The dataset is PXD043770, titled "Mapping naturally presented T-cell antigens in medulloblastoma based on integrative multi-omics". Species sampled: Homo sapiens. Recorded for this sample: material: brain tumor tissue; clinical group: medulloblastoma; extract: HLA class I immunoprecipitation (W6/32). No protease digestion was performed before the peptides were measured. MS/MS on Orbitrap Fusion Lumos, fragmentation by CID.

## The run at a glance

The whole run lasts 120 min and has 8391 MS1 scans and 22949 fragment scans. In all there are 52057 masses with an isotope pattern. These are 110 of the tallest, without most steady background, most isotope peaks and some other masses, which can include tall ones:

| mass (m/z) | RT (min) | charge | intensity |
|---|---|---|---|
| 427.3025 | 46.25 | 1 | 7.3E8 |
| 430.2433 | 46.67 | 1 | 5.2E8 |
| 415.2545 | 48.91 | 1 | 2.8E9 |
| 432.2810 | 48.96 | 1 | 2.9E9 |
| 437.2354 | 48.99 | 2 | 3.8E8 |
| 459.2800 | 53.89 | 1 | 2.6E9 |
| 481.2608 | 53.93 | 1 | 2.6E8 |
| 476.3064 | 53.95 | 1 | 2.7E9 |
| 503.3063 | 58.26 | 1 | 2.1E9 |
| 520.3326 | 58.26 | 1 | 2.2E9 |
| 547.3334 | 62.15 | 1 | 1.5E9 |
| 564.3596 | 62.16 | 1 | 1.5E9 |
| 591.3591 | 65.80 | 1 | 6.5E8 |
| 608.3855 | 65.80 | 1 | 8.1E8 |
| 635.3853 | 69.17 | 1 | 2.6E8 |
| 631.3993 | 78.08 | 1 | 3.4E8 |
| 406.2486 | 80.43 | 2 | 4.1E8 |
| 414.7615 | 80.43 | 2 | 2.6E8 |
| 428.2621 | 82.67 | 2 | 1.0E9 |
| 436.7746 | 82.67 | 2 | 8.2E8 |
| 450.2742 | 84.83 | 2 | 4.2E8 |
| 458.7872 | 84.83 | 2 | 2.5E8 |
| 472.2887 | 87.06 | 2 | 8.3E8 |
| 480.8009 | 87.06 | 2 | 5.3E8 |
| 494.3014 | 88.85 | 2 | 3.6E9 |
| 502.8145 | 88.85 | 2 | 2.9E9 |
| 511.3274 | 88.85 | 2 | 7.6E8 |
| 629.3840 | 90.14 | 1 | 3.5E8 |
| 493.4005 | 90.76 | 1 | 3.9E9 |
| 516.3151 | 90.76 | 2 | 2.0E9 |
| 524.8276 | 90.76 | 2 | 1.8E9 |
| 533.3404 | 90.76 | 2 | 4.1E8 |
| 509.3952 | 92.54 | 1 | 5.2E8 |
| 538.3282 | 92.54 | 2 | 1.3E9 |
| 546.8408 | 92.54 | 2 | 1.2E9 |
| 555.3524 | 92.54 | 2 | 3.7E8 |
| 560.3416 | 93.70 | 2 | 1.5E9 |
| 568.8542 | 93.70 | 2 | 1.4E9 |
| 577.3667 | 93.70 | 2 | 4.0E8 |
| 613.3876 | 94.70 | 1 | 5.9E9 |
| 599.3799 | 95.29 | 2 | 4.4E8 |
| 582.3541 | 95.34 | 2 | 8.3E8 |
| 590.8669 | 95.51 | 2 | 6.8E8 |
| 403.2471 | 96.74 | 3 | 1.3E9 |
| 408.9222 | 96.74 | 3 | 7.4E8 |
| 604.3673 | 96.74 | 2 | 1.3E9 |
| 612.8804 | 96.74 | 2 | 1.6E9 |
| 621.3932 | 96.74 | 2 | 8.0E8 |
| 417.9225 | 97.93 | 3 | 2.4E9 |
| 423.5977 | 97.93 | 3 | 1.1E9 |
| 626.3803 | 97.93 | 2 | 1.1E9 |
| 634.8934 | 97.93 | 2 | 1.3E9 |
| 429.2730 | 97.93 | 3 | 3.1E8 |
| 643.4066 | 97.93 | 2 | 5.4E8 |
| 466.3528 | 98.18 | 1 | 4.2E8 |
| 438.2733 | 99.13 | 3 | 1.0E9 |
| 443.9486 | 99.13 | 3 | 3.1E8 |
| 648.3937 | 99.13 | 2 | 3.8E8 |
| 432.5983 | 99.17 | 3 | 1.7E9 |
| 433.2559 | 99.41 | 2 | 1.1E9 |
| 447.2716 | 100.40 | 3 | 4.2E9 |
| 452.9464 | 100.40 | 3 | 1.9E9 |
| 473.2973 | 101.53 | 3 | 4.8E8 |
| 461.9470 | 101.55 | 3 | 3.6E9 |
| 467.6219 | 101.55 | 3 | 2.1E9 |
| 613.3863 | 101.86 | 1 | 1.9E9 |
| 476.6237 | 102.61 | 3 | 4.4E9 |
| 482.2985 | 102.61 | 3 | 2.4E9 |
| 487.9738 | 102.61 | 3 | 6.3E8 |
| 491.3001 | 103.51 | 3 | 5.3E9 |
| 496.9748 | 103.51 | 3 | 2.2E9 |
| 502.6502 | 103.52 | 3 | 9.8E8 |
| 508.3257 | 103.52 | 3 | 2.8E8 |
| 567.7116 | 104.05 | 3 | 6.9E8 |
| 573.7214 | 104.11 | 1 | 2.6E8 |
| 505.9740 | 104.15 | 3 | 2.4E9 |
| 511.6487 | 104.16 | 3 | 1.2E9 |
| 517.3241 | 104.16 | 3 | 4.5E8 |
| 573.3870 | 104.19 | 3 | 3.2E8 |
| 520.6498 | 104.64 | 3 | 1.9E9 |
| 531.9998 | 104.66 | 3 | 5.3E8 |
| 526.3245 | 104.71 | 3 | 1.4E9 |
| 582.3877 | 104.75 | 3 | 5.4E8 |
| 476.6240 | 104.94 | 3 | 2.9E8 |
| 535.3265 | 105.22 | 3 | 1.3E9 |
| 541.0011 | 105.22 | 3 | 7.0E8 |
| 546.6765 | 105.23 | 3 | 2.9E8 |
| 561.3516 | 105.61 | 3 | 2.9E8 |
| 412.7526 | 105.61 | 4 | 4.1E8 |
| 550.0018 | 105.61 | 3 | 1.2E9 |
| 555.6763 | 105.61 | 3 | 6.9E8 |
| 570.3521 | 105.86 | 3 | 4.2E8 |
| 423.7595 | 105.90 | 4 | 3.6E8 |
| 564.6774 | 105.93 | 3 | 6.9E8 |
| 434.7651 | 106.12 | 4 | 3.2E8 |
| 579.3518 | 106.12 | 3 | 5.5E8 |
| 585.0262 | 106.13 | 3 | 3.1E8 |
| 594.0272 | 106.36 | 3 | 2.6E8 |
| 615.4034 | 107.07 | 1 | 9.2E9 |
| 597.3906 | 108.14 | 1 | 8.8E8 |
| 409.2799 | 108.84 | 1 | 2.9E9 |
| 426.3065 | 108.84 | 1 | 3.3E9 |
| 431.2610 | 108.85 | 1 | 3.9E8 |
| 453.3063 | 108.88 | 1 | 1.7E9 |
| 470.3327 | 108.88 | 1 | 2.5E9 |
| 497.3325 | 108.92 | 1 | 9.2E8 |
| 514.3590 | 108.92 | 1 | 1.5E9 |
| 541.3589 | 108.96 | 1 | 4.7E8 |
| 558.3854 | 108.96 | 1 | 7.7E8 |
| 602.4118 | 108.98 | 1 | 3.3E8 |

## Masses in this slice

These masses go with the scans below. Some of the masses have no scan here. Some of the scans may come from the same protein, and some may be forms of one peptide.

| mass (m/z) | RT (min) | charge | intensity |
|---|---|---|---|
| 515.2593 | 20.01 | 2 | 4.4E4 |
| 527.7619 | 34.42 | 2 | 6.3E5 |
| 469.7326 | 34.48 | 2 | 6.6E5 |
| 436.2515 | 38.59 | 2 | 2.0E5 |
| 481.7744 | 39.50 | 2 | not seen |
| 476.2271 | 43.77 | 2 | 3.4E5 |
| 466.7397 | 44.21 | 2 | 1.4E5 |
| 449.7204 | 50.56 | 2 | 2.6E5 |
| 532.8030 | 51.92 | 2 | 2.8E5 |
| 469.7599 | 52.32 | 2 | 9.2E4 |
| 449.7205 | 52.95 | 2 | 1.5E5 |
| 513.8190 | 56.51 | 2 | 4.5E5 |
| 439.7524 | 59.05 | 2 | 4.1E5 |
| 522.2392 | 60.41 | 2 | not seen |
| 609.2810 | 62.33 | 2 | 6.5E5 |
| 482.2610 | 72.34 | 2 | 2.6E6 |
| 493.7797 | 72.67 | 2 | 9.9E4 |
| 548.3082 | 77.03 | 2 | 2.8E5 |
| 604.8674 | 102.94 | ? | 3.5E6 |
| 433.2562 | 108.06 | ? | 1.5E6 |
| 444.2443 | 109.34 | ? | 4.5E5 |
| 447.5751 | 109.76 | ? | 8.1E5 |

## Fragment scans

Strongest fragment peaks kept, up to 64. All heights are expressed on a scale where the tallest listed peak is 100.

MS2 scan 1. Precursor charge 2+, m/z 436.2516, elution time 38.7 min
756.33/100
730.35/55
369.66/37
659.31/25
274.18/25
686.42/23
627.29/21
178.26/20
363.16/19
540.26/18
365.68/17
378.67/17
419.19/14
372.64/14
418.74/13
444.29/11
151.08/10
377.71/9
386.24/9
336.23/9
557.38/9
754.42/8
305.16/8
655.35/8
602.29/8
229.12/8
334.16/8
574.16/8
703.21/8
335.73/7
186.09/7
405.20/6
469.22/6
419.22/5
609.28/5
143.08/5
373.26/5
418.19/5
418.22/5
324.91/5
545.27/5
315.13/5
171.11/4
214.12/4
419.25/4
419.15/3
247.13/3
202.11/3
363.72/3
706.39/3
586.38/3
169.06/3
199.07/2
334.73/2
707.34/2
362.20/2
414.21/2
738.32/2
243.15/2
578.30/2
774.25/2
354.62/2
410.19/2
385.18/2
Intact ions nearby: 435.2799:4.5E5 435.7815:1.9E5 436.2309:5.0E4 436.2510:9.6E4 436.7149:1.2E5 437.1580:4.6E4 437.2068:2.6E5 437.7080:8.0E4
Candidates, best first:
1. GQELARVV - good
Peak labels: y3 (373.26), y4 (444.29), y5 (557.38), y6 (686.42), b2 (186.09), b3 (315.13), b6 (655.35), b7 (754.42), b7^2 (377.71), b2-NH3 (169.06)

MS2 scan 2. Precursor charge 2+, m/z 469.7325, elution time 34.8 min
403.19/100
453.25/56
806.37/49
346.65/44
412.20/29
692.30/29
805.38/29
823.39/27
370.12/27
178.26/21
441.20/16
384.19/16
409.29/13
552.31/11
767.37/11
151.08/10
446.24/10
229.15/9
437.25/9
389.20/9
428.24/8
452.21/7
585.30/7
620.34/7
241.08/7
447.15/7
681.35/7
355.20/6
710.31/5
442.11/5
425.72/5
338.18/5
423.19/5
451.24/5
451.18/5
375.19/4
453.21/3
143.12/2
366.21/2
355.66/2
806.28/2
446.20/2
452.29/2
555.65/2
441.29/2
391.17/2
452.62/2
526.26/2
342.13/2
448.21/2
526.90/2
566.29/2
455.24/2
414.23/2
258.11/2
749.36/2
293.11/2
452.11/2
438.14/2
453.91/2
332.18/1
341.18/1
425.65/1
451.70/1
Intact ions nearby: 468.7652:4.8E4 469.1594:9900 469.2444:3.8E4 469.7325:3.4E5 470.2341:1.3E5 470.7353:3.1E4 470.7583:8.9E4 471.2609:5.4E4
Candidates, best first:
1. QEEVSHIP - firm
Peak labels: y2 (229.15), y3 (366.21), y4 (453.25), y5 (552.31), y6 (681.35), y6^2 (341.18), b2 (258.11), b6 (710.31), b6^2 (355.66), b7 (823.39), b7^2 (412.20), y6-H2O^2 (332.18), b2-NH3 (241.08), b3-NH3 (370.12), b6-H2O (692.30), b6-H2O^2 (346.65), b7-H2O (805.38), b7-NH3 (806.37), b7-H2O^2 (403.19), SHI internal (338.18), VSHI internal (437.25), EVSH internal (453.21)

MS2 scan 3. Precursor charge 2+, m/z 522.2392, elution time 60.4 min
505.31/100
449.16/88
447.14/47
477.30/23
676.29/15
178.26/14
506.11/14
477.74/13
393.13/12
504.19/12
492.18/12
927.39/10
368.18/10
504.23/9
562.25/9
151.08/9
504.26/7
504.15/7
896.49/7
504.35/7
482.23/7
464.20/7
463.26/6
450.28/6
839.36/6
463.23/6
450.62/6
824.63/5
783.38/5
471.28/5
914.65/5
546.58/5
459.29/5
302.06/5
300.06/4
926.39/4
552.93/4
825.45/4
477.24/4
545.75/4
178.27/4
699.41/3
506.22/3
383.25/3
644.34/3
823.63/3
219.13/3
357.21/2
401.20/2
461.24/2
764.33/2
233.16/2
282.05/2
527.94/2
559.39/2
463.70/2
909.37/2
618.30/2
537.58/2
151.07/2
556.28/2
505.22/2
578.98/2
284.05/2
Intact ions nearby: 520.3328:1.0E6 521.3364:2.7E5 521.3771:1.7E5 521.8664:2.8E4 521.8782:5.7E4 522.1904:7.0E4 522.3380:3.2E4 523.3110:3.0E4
Candidates, best first:
1. TAEM(+15.99)LNYSV - good
2. FIDDANYSV - speculative
Different peptides fit this precursor.
Peak labels for the first candidate: y3 (368.18), y4 (482.23), b5 (562.25), b6 (676.29), b7 (839.36), b8 (926.39), b8-NH3 (909.37)

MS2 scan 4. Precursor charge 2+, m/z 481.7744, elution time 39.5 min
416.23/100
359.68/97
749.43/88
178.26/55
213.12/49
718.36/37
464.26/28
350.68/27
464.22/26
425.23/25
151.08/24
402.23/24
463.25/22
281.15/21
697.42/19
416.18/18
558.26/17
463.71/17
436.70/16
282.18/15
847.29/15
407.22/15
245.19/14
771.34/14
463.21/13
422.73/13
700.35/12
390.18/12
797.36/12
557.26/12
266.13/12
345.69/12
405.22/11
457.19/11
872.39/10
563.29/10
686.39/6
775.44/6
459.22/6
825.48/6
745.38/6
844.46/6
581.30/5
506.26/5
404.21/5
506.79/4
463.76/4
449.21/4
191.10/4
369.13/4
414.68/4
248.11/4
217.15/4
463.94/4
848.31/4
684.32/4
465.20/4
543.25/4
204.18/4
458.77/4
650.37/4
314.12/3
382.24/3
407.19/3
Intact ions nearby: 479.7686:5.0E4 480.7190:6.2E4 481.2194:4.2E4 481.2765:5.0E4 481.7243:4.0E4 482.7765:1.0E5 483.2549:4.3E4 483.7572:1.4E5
Candidates, best first:
1. HQTITHLL - firm
Peak labels: y2 (245.19), y3 (382.24), y6 (697.42), y7 (825.48), b2 (266.13), b5 (581.30), b6 (718.36), b6^2 (359.68), b7^2 (416.23), b2-H2O (248.11), b5-H2O (563.29), b6-H2O (700.35), b6-H2O^2 (350.68), b7-H2O^2 (407.22)

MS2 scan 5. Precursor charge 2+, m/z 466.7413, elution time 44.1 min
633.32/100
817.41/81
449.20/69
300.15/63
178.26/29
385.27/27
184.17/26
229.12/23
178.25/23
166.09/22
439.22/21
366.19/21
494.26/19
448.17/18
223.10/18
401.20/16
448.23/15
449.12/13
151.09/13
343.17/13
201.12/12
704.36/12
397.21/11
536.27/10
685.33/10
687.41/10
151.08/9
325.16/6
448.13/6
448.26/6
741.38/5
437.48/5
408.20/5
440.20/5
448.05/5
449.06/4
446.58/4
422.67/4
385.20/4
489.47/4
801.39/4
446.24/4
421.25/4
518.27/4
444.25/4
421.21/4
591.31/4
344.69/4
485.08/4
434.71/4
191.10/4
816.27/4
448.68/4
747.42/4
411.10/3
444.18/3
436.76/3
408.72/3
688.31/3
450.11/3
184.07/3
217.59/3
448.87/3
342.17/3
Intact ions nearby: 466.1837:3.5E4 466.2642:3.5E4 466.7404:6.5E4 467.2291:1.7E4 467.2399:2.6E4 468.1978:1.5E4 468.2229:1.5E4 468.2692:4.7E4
Candidates, best first:
1. VEAPPPPEP - firm
Peak labels: y3 (342.17), y4 (439.22), y5 (536.27), y6 (633.32), y7 (704.36), b2 (229.12), b3 (300.15), b4 (397.21), b5 (494.26), b6 (591.31), b8 (817.41), y4-H2O (421.21), y5-H2O (518.27), a2 (201.12)

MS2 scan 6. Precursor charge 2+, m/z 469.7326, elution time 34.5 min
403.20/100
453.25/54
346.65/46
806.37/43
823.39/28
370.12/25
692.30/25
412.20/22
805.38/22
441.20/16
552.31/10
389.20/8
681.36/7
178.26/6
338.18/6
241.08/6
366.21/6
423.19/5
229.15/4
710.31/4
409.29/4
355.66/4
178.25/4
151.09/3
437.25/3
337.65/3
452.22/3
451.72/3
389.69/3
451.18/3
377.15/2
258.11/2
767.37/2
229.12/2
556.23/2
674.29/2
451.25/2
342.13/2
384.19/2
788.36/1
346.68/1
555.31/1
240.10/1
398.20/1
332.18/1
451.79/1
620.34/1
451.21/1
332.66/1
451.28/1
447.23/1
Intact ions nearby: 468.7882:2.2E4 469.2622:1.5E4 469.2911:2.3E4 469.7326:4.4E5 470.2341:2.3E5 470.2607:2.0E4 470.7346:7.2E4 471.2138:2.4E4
The same precursor as scan 2 and at about the same time. Recurring here: that scan's b6^2, b7, b7^2, y2, y3, y4, y5 and y6.
Candidates, best first:
1. QEEVSHIP - firm
Peak labels: y2 (229.15), y3 (366.21), y4 (453.25), y5 (552.31), y6 (681.36), b2 (258.11), b6 (710.31), b6^2 (355.66), b7 (823.39), b7^2 (412.20), y6-H2O^2 (332.18), b2-H2O (240.10), b2-NH3 (241.08), b3-NH3 (370.12), b5-NH3 (556.23), b6-H2O (692.30), b6-H2O^2 (346.65), b7-H2O (805.38), b7-NH3 (806.37), b7-H2O^2 (403.20), EV internal (229.12), SHI internal (338.18), VSHI internal (437.25)

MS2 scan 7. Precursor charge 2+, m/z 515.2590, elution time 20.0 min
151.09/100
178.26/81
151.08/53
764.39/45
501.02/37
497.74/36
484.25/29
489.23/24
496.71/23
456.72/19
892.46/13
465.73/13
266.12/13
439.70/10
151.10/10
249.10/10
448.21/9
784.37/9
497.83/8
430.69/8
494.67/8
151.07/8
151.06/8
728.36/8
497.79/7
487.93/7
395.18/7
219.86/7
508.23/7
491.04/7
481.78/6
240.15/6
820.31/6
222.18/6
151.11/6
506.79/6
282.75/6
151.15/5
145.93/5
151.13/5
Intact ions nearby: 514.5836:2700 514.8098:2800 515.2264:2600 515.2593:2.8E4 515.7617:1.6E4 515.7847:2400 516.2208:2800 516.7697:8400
Candidates, best first:
1. HQFKNEQV - firm
Peak labels: y4 (489.23), y6 (764.39), y7 (892.46), b2 (266.12), b6 (784.37), b7^2 (456.72), b2-NH3 (249.10), b3-H2O (395.18), b7-NH3^2 (448.21)

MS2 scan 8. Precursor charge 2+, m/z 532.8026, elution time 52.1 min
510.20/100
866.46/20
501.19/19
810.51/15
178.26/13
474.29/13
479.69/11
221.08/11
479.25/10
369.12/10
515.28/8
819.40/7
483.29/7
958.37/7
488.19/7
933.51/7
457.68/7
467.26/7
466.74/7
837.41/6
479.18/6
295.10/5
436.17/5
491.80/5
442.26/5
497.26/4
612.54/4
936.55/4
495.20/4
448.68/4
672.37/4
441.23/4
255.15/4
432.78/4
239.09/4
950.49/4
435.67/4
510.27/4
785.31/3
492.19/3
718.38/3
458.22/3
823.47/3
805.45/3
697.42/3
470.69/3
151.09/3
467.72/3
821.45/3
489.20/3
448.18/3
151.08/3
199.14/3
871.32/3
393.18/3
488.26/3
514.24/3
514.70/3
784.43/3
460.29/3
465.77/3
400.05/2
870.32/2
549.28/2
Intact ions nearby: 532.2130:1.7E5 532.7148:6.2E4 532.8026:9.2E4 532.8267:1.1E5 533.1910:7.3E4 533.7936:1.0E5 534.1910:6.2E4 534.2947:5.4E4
Candidates, best first:
1. VVSDKIYQI - fair
Peak labels: y7 (866.46), b2 (199.14), b7 (805.45), b8 (933.51), b8^2 (467.26)
Likely also present: KLDQVIIHV, 2+, precursor 532.83. Ions: y2 (255.15), b6 (697.42), b7 (810.51), y7 (823.47), y8 (936.55)

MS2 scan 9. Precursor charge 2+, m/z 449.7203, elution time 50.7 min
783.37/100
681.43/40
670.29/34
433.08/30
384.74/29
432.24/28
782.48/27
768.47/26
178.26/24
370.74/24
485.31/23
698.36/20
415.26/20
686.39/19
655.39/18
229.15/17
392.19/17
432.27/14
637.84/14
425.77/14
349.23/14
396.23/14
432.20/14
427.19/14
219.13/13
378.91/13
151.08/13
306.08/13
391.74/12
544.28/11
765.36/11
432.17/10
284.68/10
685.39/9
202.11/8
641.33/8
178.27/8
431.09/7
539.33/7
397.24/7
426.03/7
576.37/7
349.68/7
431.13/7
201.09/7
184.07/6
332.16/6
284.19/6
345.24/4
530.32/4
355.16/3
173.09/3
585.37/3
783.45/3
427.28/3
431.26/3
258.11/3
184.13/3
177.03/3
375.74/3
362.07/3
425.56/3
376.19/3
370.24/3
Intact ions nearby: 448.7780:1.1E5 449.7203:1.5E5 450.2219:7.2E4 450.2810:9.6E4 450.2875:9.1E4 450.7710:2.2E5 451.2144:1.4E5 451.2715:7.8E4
Candidates, best first:
1. AEGPPAM(+15.99)LP - firm
Peak labels: y2 (229.15), y3 (376.19), y5 (544.28), y6 (641.33), y7 (698.36), b2 (201.09), b3 (258.11), b4 (355.16), b7 (670.29), b8 (783.37), b8-H2O (765.36), a2 (173.09), AM(+15.99)L internal (332.16)

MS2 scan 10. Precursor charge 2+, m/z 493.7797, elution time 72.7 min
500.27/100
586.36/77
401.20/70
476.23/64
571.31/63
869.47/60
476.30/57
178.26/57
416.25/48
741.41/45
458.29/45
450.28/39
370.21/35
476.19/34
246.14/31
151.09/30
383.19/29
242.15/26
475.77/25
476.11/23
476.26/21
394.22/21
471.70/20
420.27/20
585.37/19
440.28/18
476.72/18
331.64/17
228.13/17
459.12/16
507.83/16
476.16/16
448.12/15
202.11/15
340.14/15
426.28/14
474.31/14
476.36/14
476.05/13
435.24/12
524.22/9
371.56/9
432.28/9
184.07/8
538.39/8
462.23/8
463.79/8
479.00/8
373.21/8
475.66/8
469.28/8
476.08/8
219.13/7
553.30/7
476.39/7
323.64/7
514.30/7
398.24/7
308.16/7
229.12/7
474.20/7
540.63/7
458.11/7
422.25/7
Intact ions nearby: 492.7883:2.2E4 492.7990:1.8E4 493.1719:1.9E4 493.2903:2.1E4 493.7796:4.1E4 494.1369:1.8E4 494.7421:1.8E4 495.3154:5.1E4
Candidates, best first:
1. SLAEVAGLQV - firm
Peak labels: y2 (246.14), y4 (416.25), y6 (586.36), b4 (401.20), b5 (500.27), b6 (571.31), b8 (741.41), b9 (869.47), y2-H2O (228.13), y2-NH3 (229.12), y4-H2O (398.24), b4-H2O (383.19), b6-H2O (553.30), a4 (373.21), AGL internal (242.15), AGLQ internal (370.21)

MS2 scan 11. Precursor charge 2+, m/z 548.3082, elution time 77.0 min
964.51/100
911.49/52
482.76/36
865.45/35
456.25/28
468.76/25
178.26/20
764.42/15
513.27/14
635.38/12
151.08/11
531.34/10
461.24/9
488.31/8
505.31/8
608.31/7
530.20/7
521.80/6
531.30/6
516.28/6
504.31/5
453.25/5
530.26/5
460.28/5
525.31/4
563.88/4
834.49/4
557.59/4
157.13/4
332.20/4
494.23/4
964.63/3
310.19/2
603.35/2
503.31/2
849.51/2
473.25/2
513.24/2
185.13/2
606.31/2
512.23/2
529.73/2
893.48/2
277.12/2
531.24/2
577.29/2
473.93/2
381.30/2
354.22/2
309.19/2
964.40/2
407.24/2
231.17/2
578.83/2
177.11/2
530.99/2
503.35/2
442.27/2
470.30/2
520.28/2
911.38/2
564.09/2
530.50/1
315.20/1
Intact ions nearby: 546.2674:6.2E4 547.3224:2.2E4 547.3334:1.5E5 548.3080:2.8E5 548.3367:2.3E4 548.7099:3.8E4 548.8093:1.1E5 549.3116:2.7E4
Candidates, best first:
1. AIFEFKEVL - firm
Peak labels: y2 (231.17), y4 (488.31), y5 (635.38), y6 (764.42), y7 (911.49), y7^2 (456.25), b2 (185.13), b3 (332.20), b4 (461.24), b5 (608.31), b7 (865.45), b8 (964.51), b8^2 (482.76), y4-H2O (470.30), y5-H2O^2 (309.19), y7-H2O (893.48), a2 (157.13), FE internal (277.12)

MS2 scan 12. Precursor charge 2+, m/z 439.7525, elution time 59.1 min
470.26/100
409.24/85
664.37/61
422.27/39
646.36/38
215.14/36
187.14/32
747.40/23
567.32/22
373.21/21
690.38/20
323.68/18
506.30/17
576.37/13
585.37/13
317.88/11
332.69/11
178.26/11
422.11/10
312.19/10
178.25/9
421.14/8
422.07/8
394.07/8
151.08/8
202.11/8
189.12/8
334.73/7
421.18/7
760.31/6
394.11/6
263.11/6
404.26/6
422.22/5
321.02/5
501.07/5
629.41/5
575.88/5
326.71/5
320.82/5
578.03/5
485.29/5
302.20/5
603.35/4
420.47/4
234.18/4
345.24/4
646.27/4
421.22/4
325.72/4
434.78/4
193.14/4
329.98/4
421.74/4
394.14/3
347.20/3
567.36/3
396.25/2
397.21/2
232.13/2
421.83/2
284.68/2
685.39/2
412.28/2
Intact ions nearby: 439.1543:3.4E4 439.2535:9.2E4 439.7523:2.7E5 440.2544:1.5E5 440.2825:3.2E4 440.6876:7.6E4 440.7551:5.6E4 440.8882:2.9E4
Candidates, best first:
1. TLPPPPSGL - firm
Peak labels: y2 (189.12), y4 (373.21), y5 (470.26), y6 (567.32), y7 (664.37), b2 (215.14), b3 (312.19), b4 (409.24), b5 (506.30), b6 (603.35), b7 (690.38), b8 (747.40), y7-H2O (646.36), a2 (187.14)

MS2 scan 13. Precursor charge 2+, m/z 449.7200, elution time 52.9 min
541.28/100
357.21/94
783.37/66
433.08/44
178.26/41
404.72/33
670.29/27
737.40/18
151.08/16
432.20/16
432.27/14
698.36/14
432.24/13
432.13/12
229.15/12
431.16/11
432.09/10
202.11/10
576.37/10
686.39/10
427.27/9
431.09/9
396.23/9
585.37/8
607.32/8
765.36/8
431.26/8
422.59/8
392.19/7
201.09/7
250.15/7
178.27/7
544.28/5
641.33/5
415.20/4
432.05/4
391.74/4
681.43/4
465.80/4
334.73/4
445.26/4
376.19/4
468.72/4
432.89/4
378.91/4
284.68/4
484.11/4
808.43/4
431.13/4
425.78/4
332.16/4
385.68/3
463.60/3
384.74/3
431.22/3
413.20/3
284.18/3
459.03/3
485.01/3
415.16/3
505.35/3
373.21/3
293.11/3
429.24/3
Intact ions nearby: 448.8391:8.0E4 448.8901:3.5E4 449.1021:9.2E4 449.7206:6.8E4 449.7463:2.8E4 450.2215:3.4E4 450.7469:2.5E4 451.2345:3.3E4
Same precursor as scan 9, but 2 min later. Recurring here: scan 9's b2, b7, b8, y2, y3, y5, y6 and y7.
Candidates, best first:
1. AEGPPAM(+15.99)LP - firm
Peak labels: y2 (229.15), y3 (376.19), y5 (544.28), y6 (641.33), y7 (698.36), b2 (201.09), b7 (670.29), b8 (783.37), b8-H2O (765.36)
Likely also present: FAPPQPVAA, 2+, precursor 449.24. Ions: y4 (357.21), b5 (541.28), b7 (737.40), b8 (808.43)

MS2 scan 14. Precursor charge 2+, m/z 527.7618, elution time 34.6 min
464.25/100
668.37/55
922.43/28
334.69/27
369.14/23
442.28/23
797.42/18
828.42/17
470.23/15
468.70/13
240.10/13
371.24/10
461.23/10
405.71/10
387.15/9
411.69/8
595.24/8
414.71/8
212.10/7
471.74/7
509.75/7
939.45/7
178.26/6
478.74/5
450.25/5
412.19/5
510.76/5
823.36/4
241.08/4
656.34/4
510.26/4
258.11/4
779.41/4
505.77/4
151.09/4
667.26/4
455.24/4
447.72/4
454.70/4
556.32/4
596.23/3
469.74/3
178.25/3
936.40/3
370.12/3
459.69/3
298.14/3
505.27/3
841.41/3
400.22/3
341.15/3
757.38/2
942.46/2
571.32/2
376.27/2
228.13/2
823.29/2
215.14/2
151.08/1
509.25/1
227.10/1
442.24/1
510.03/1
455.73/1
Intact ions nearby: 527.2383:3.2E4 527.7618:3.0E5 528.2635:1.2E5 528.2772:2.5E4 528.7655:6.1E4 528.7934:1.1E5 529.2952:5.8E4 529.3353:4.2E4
Candidates, best first:
1. QEEPEARVP - firm
Peak labels: y2 (215.14), y3 (371.24), y4 (442.28), y5 (571.32), y6 (668.37), y6^2 (334.69), y7 (797.42), b2 (258.11), b3 (387.15), b8 (939.45), b8^2 (470.23), y7-H2O (779.41), b2-H2O (240.10), b2-NH3 (241.08), b3-H2O (369.14), b3-NH3 (370.12), b5-H2O (595.24), b6-NH3 (667.26), b7-NH3 (823.36), b7-H2O^2 (411.69), b7-NH3^2 (412.19), b8-NH3 (922.43), b8-H2O^2 (461.23), EP internal (227.10), PEA internal (298.14)

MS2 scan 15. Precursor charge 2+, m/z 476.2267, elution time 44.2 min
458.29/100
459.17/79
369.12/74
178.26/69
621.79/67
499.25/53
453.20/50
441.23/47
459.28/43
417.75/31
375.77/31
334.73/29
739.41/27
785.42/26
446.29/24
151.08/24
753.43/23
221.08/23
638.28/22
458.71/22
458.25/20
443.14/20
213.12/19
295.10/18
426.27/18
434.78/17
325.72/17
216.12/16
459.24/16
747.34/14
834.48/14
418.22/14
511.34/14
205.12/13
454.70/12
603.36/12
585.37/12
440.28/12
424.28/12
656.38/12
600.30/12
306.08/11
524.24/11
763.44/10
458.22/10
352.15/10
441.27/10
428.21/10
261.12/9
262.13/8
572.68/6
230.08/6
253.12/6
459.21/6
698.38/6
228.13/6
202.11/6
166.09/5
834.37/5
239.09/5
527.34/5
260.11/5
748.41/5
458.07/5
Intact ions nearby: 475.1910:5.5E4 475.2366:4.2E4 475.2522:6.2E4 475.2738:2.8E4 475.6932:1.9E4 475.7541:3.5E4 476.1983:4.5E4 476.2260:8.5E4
Candidates, best first:
1. AEINATM(+15.99)SV - good
Peak labels: y2 (205.12), y3 (352.15), y4 (453.20), y5 (524.24), y6 (638.28), b4 (428.21), b5 (499.25), b6 (600.30), b7 (747.34), b8 (834.37)

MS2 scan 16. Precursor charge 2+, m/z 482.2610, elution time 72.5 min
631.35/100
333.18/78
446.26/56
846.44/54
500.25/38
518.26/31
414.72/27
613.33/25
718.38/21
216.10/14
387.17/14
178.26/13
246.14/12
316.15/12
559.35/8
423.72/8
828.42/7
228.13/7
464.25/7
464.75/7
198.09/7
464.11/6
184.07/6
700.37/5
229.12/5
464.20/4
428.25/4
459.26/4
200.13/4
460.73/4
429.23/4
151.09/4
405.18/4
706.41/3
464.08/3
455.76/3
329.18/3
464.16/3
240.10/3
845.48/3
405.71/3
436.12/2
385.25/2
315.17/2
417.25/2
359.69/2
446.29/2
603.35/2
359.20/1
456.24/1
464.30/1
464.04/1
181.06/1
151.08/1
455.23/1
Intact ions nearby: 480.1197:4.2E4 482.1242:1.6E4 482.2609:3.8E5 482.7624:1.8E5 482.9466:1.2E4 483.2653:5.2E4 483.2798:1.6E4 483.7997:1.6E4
Candidates, best first:
1. EQFILSQV - firm
Peak labels: y2 (246.14), y3 (333.18), y4 (446.26), y5 (559.35), y6 (706.41), b3 (405.18), b4 (518.26), b5 (631.35), b6 (718.38), b7 (846.44), y2-H2O (228.13), y2-NH3 (229.12), y3-H2O (315.17), y3-NH3 (316.15), y4-H2O (428.25), y4-NH3 (429.23), b2-H2O (240.10), b3-H2O (387.17), b4-H2O (500.25), b5-H2O (613.33), b6-H2O (700.37), b7-H2O (828.42), a5 (603.35), SQ-H2O internal (198.09), SQ internal (216.10), LSQ internal (329.18)

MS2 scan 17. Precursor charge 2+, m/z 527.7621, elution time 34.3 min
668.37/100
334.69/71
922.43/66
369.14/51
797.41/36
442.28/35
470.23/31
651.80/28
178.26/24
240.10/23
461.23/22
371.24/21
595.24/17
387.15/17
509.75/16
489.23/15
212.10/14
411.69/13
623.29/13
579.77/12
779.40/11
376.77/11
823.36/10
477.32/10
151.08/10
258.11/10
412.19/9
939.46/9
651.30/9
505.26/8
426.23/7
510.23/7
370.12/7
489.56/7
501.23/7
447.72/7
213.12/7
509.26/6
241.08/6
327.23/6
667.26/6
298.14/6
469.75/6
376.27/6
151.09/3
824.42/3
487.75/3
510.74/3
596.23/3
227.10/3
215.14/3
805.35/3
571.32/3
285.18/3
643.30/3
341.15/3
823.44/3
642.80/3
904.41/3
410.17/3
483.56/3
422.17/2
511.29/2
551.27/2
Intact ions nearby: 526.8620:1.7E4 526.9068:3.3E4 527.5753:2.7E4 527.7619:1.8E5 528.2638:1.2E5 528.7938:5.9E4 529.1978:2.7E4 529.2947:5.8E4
The same precursor as scan 14 and at about the same time. Shared peaks include that scan's b8^2, y2, y3, y4, y5, y6, y6^2 and y7.
Candidates, best first:
1. QEEPEARVP - firm
Peak labels: y2 (215.14), y3 (371.24), y4 (442.28), y5 (571.32), y6 (668.37), y6^2 (334.69), y7 (797.41), b2 (258.11), b3 (387.15), b8 (939.46), b8^2 (470.23), y7-H2O (779.40), b2-H2O (240.10), b2-NH3 (241.08), b3-H2O (369.14), b3-NH3 (370.12), b5-H2O (595.24), b6-NH3 (667.26), b7-NH3 (823.36), b7-H2O^2 (411.69), b8-NH3 (922.43), b8-H2O^2 (461.23), EP internal (227.10), PEA internal (298.14)

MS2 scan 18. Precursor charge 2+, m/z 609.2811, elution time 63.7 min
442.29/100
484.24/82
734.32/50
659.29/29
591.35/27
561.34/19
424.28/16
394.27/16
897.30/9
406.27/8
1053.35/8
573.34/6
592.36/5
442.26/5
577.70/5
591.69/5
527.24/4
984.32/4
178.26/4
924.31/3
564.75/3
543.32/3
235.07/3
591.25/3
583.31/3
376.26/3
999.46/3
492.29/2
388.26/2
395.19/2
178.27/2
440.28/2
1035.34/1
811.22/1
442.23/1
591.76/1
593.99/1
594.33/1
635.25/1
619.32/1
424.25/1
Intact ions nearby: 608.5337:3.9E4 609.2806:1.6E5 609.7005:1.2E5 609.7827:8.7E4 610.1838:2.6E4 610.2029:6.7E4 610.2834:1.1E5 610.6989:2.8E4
Candidates, best first: unassigned

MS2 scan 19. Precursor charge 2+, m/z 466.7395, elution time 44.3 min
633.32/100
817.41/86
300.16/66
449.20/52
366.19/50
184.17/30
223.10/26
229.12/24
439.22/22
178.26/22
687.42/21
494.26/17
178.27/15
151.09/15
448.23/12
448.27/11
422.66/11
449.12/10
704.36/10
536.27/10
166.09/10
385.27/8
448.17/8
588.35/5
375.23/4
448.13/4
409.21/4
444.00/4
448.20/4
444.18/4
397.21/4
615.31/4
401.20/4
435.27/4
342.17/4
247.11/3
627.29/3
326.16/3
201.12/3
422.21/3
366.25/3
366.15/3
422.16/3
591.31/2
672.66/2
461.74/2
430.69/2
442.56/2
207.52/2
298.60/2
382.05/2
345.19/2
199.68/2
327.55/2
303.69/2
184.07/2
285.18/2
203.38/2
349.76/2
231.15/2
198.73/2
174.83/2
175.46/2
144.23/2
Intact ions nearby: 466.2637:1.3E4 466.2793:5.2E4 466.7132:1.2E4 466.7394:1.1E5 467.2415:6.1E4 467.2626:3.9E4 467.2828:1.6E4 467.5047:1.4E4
The same precursor as scan 5 and at about the same time. Shared peaks include scan 5's b5, b6, b8, y3, y4, y5, y6 and y7.
Candidates, best first:
1. VEAPPPPEP - firm
Peak labels: y3 (342.17), y4 (439.22), y5 (536.27), y6 (633.32), y7 (704.36), b2 (229.12), b3 (300.16), b4 (397.21), b5 (494.26), b6 (591.31), b8 (817.41), y6-H2O (615.31), a2 (201.12)

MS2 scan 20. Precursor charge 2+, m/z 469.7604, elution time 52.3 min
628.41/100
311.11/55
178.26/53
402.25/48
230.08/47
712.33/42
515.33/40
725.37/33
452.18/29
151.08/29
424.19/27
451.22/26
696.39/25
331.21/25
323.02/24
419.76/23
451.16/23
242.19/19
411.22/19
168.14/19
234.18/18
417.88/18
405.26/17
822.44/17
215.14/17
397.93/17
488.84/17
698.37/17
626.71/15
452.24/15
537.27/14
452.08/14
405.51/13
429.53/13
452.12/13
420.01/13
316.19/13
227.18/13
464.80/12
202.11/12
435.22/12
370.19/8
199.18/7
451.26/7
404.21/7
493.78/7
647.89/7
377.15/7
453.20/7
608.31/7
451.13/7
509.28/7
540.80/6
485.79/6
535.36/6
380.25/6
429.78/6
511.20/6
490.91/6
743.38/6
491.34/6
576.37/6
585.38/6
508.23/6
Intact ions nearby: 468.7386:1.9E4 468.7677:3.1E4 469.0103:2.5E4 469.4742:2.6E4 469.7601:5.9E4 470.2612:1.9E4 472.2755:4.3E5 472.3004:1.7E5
Candidates, best first:
1. YM(+15.99)LLAGRV - firm
Peak labels: y3 (331.21), y4 (402.25), y5 (515.33), y6 (628.41), b2 (311.11), b3 (424.19), b4 (537.27), b5 (608.31), b7^2 (411.22), a4 (509.28)

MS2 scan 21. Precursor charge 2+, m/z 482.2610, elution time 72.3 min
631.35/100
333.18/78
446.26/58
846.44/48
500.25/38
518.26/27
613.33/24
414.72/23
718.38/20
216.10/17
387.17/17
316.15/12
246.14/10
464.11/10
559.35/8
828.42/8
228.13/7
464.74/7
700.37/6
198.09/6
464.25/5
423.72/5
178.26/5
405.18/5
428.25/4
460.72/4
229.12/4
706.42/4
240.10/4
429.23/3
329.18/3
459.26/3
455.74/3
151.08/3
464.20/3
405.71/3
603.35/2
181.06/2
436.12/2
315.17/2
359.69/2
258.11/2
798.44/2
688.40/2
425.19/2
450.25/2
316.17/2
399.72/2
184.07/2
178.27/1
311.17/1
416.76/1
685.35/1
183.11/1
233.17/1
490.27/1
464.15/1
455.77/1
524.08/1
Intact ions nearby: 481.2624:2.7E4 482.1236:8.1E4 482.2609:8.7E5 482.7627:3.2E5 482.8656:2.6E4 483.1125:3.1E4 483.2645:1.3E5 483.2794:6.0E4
Same precursor as scan 16 and at about the same time. Shared peaks include that scan's b5, b6, b7, y2, y3, y4, y5 and y6.
Candidates, best first:
1. EQFILSQV - firm
Peak labels: y2 (246.14), y3 (333.18), y4 (446.26), y5 (559.35), y6 (706.42), b2 (258.11), b3 (405.18), b4 (518.26), b5 (631.35), b6 (718.38), b7 (846.44), y2-H2O (228.13), y2-NH3 (229.12), y3-H2O (315.17), y3-NH3 (316.15), y4-H2O (428.25), y4-NH3 (429.23), y6-H2O (688.40), b2-H2O (240.10), b3-H2O (387.17), b4-H2O (500.25), b5-H2O (613.33), b6-H2O (700.37), b7-H2O (828.42), a4 (490.27), a5 (603.35), SQ-H2O internal (198.09), SQ internal (216.10), LSQ-H2O internal (311.17), LSQ internal (329.18)

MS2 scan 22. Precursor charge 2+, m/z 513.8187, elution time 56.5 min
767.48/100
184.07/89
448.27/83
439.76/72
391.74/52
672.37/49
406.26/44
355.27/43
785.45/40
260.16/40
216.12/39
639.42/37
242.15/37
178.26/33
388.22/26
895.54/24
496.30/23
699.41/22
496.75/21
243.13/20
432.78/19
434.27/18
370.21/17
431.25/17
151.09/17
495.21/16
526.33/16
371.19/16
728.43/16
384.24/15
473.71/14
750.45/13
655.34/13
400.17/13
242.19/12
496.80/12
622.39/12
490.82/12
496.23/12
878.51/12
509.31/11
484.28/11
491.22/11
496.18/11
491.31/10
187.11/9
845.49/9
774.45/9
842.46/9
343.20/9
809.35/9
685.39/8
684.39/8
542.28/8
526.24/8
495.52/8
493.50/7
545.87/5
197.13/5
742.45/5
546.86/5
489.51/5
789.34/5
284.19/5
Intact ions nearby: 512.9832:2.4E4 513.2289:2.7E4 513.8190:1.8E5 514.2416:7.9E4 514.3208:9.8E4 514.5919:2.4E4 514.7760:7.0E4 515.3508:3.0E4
Candidates, best first:
1. KILGNLQQL - firm
Peak labels: y2 (260.16), y3 (388.22), y6 (672.37), y7 (785.45), b2 (242.19), b3 (355.27), b5 (526.33), b6 (639.42), b7 (767.48), b7^2 (384.24), b8 (895.54), b8^2 (448.27), y2-H2O (242.15), y2-NH3 (243.13), y3-H2O (370.21), y3-NH3 (371.19), y4-NH3 (484.28), y6-NH3 (655.34), b5-NH3 (509.31), b6-NH3 (622.39), b7-NH3 (750.45), b8-NH3 (878.51), b8-NH3^2 (439.76)

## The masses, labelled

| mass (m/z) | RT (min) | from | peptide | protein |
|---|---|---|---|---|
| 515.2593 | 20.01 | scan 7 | HQFKNEQV | PREX1 |
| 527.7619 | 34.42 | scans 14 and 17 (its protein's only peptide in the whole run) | QEEPEARVP | VASP (rests on one peptide) |
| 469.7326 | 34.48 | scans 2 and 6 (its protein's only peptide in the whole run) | QEEVSHIP | CD74 (rests on one peptide) |
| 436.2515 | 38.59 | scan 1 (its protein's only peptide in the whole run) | GQELARVV | INTS1 (rests on one peptide) |
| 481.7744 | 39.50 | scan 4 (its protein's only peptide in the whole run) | HQTITHLL | ALOX5 (rests on one peptide) |
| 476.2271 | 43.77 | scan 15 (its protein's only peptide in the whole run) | AEINATM(+15.99)SV | SEPTIN11 (rests on one peptide) |
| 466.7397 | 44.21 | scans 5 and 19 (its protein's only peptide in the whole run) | VEAPPPPEP | AEBP1 (rests on one peptide) |
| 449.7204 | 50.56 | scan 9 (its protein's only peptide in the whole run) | AEGPPAM(+15.99)LP | MAN2A2 (rests on one peptide) |
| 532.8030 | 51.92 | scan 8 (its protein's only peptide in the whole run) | VVSDKIYQI (uncertain) | PGM5, if the peptide is right (rests on one peptide) |
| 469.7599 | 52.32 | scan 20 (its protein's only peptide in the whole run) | YM(+15.99)LLAGRV | MDN1 (rests on one peptide) |
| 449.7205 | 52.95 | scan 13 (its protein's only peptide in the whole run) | AEGPPAM(+15.99)LP | MAN2A2 (rests on one peptide) |
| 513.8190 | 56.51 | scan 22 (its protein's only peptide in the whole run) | KILGNLQQL | PNPLA6 (rests on one peptide) |
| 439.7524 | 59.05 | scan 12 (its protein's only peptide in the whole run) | TLPPPPSGL | U2SURP (rests on one peptide) |
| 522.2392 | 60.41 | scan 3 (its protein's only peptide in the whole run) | TAEM(+15.99)LNYSV | TPP2 (rests on one peptide) |
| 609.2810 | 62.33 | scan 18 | not assigned | - |
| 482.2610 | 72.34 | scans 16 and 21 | EQFILSQV | DCTN3 |
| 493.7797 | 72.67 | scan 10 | SLAEVAGLQV | PREX1 |
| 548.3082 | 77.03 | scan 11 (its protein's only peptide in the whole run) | AIFEFKEVL | CRYBG3 (rests on one peptide) |
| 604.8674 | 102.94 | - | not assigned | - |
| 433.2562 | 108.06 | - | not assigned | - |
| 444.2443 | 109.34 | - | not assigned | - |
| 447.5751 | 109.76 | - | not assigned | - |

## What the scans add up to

- Scans 7 and 10: 2 peptides of Phosphatidylinositol 3,4,5-trisphosphate-dependent Rac exchanger 1 protein (PREX1, Q8TCU6). These scans cover residues 483-490 and 655-664 of its 1659 residues.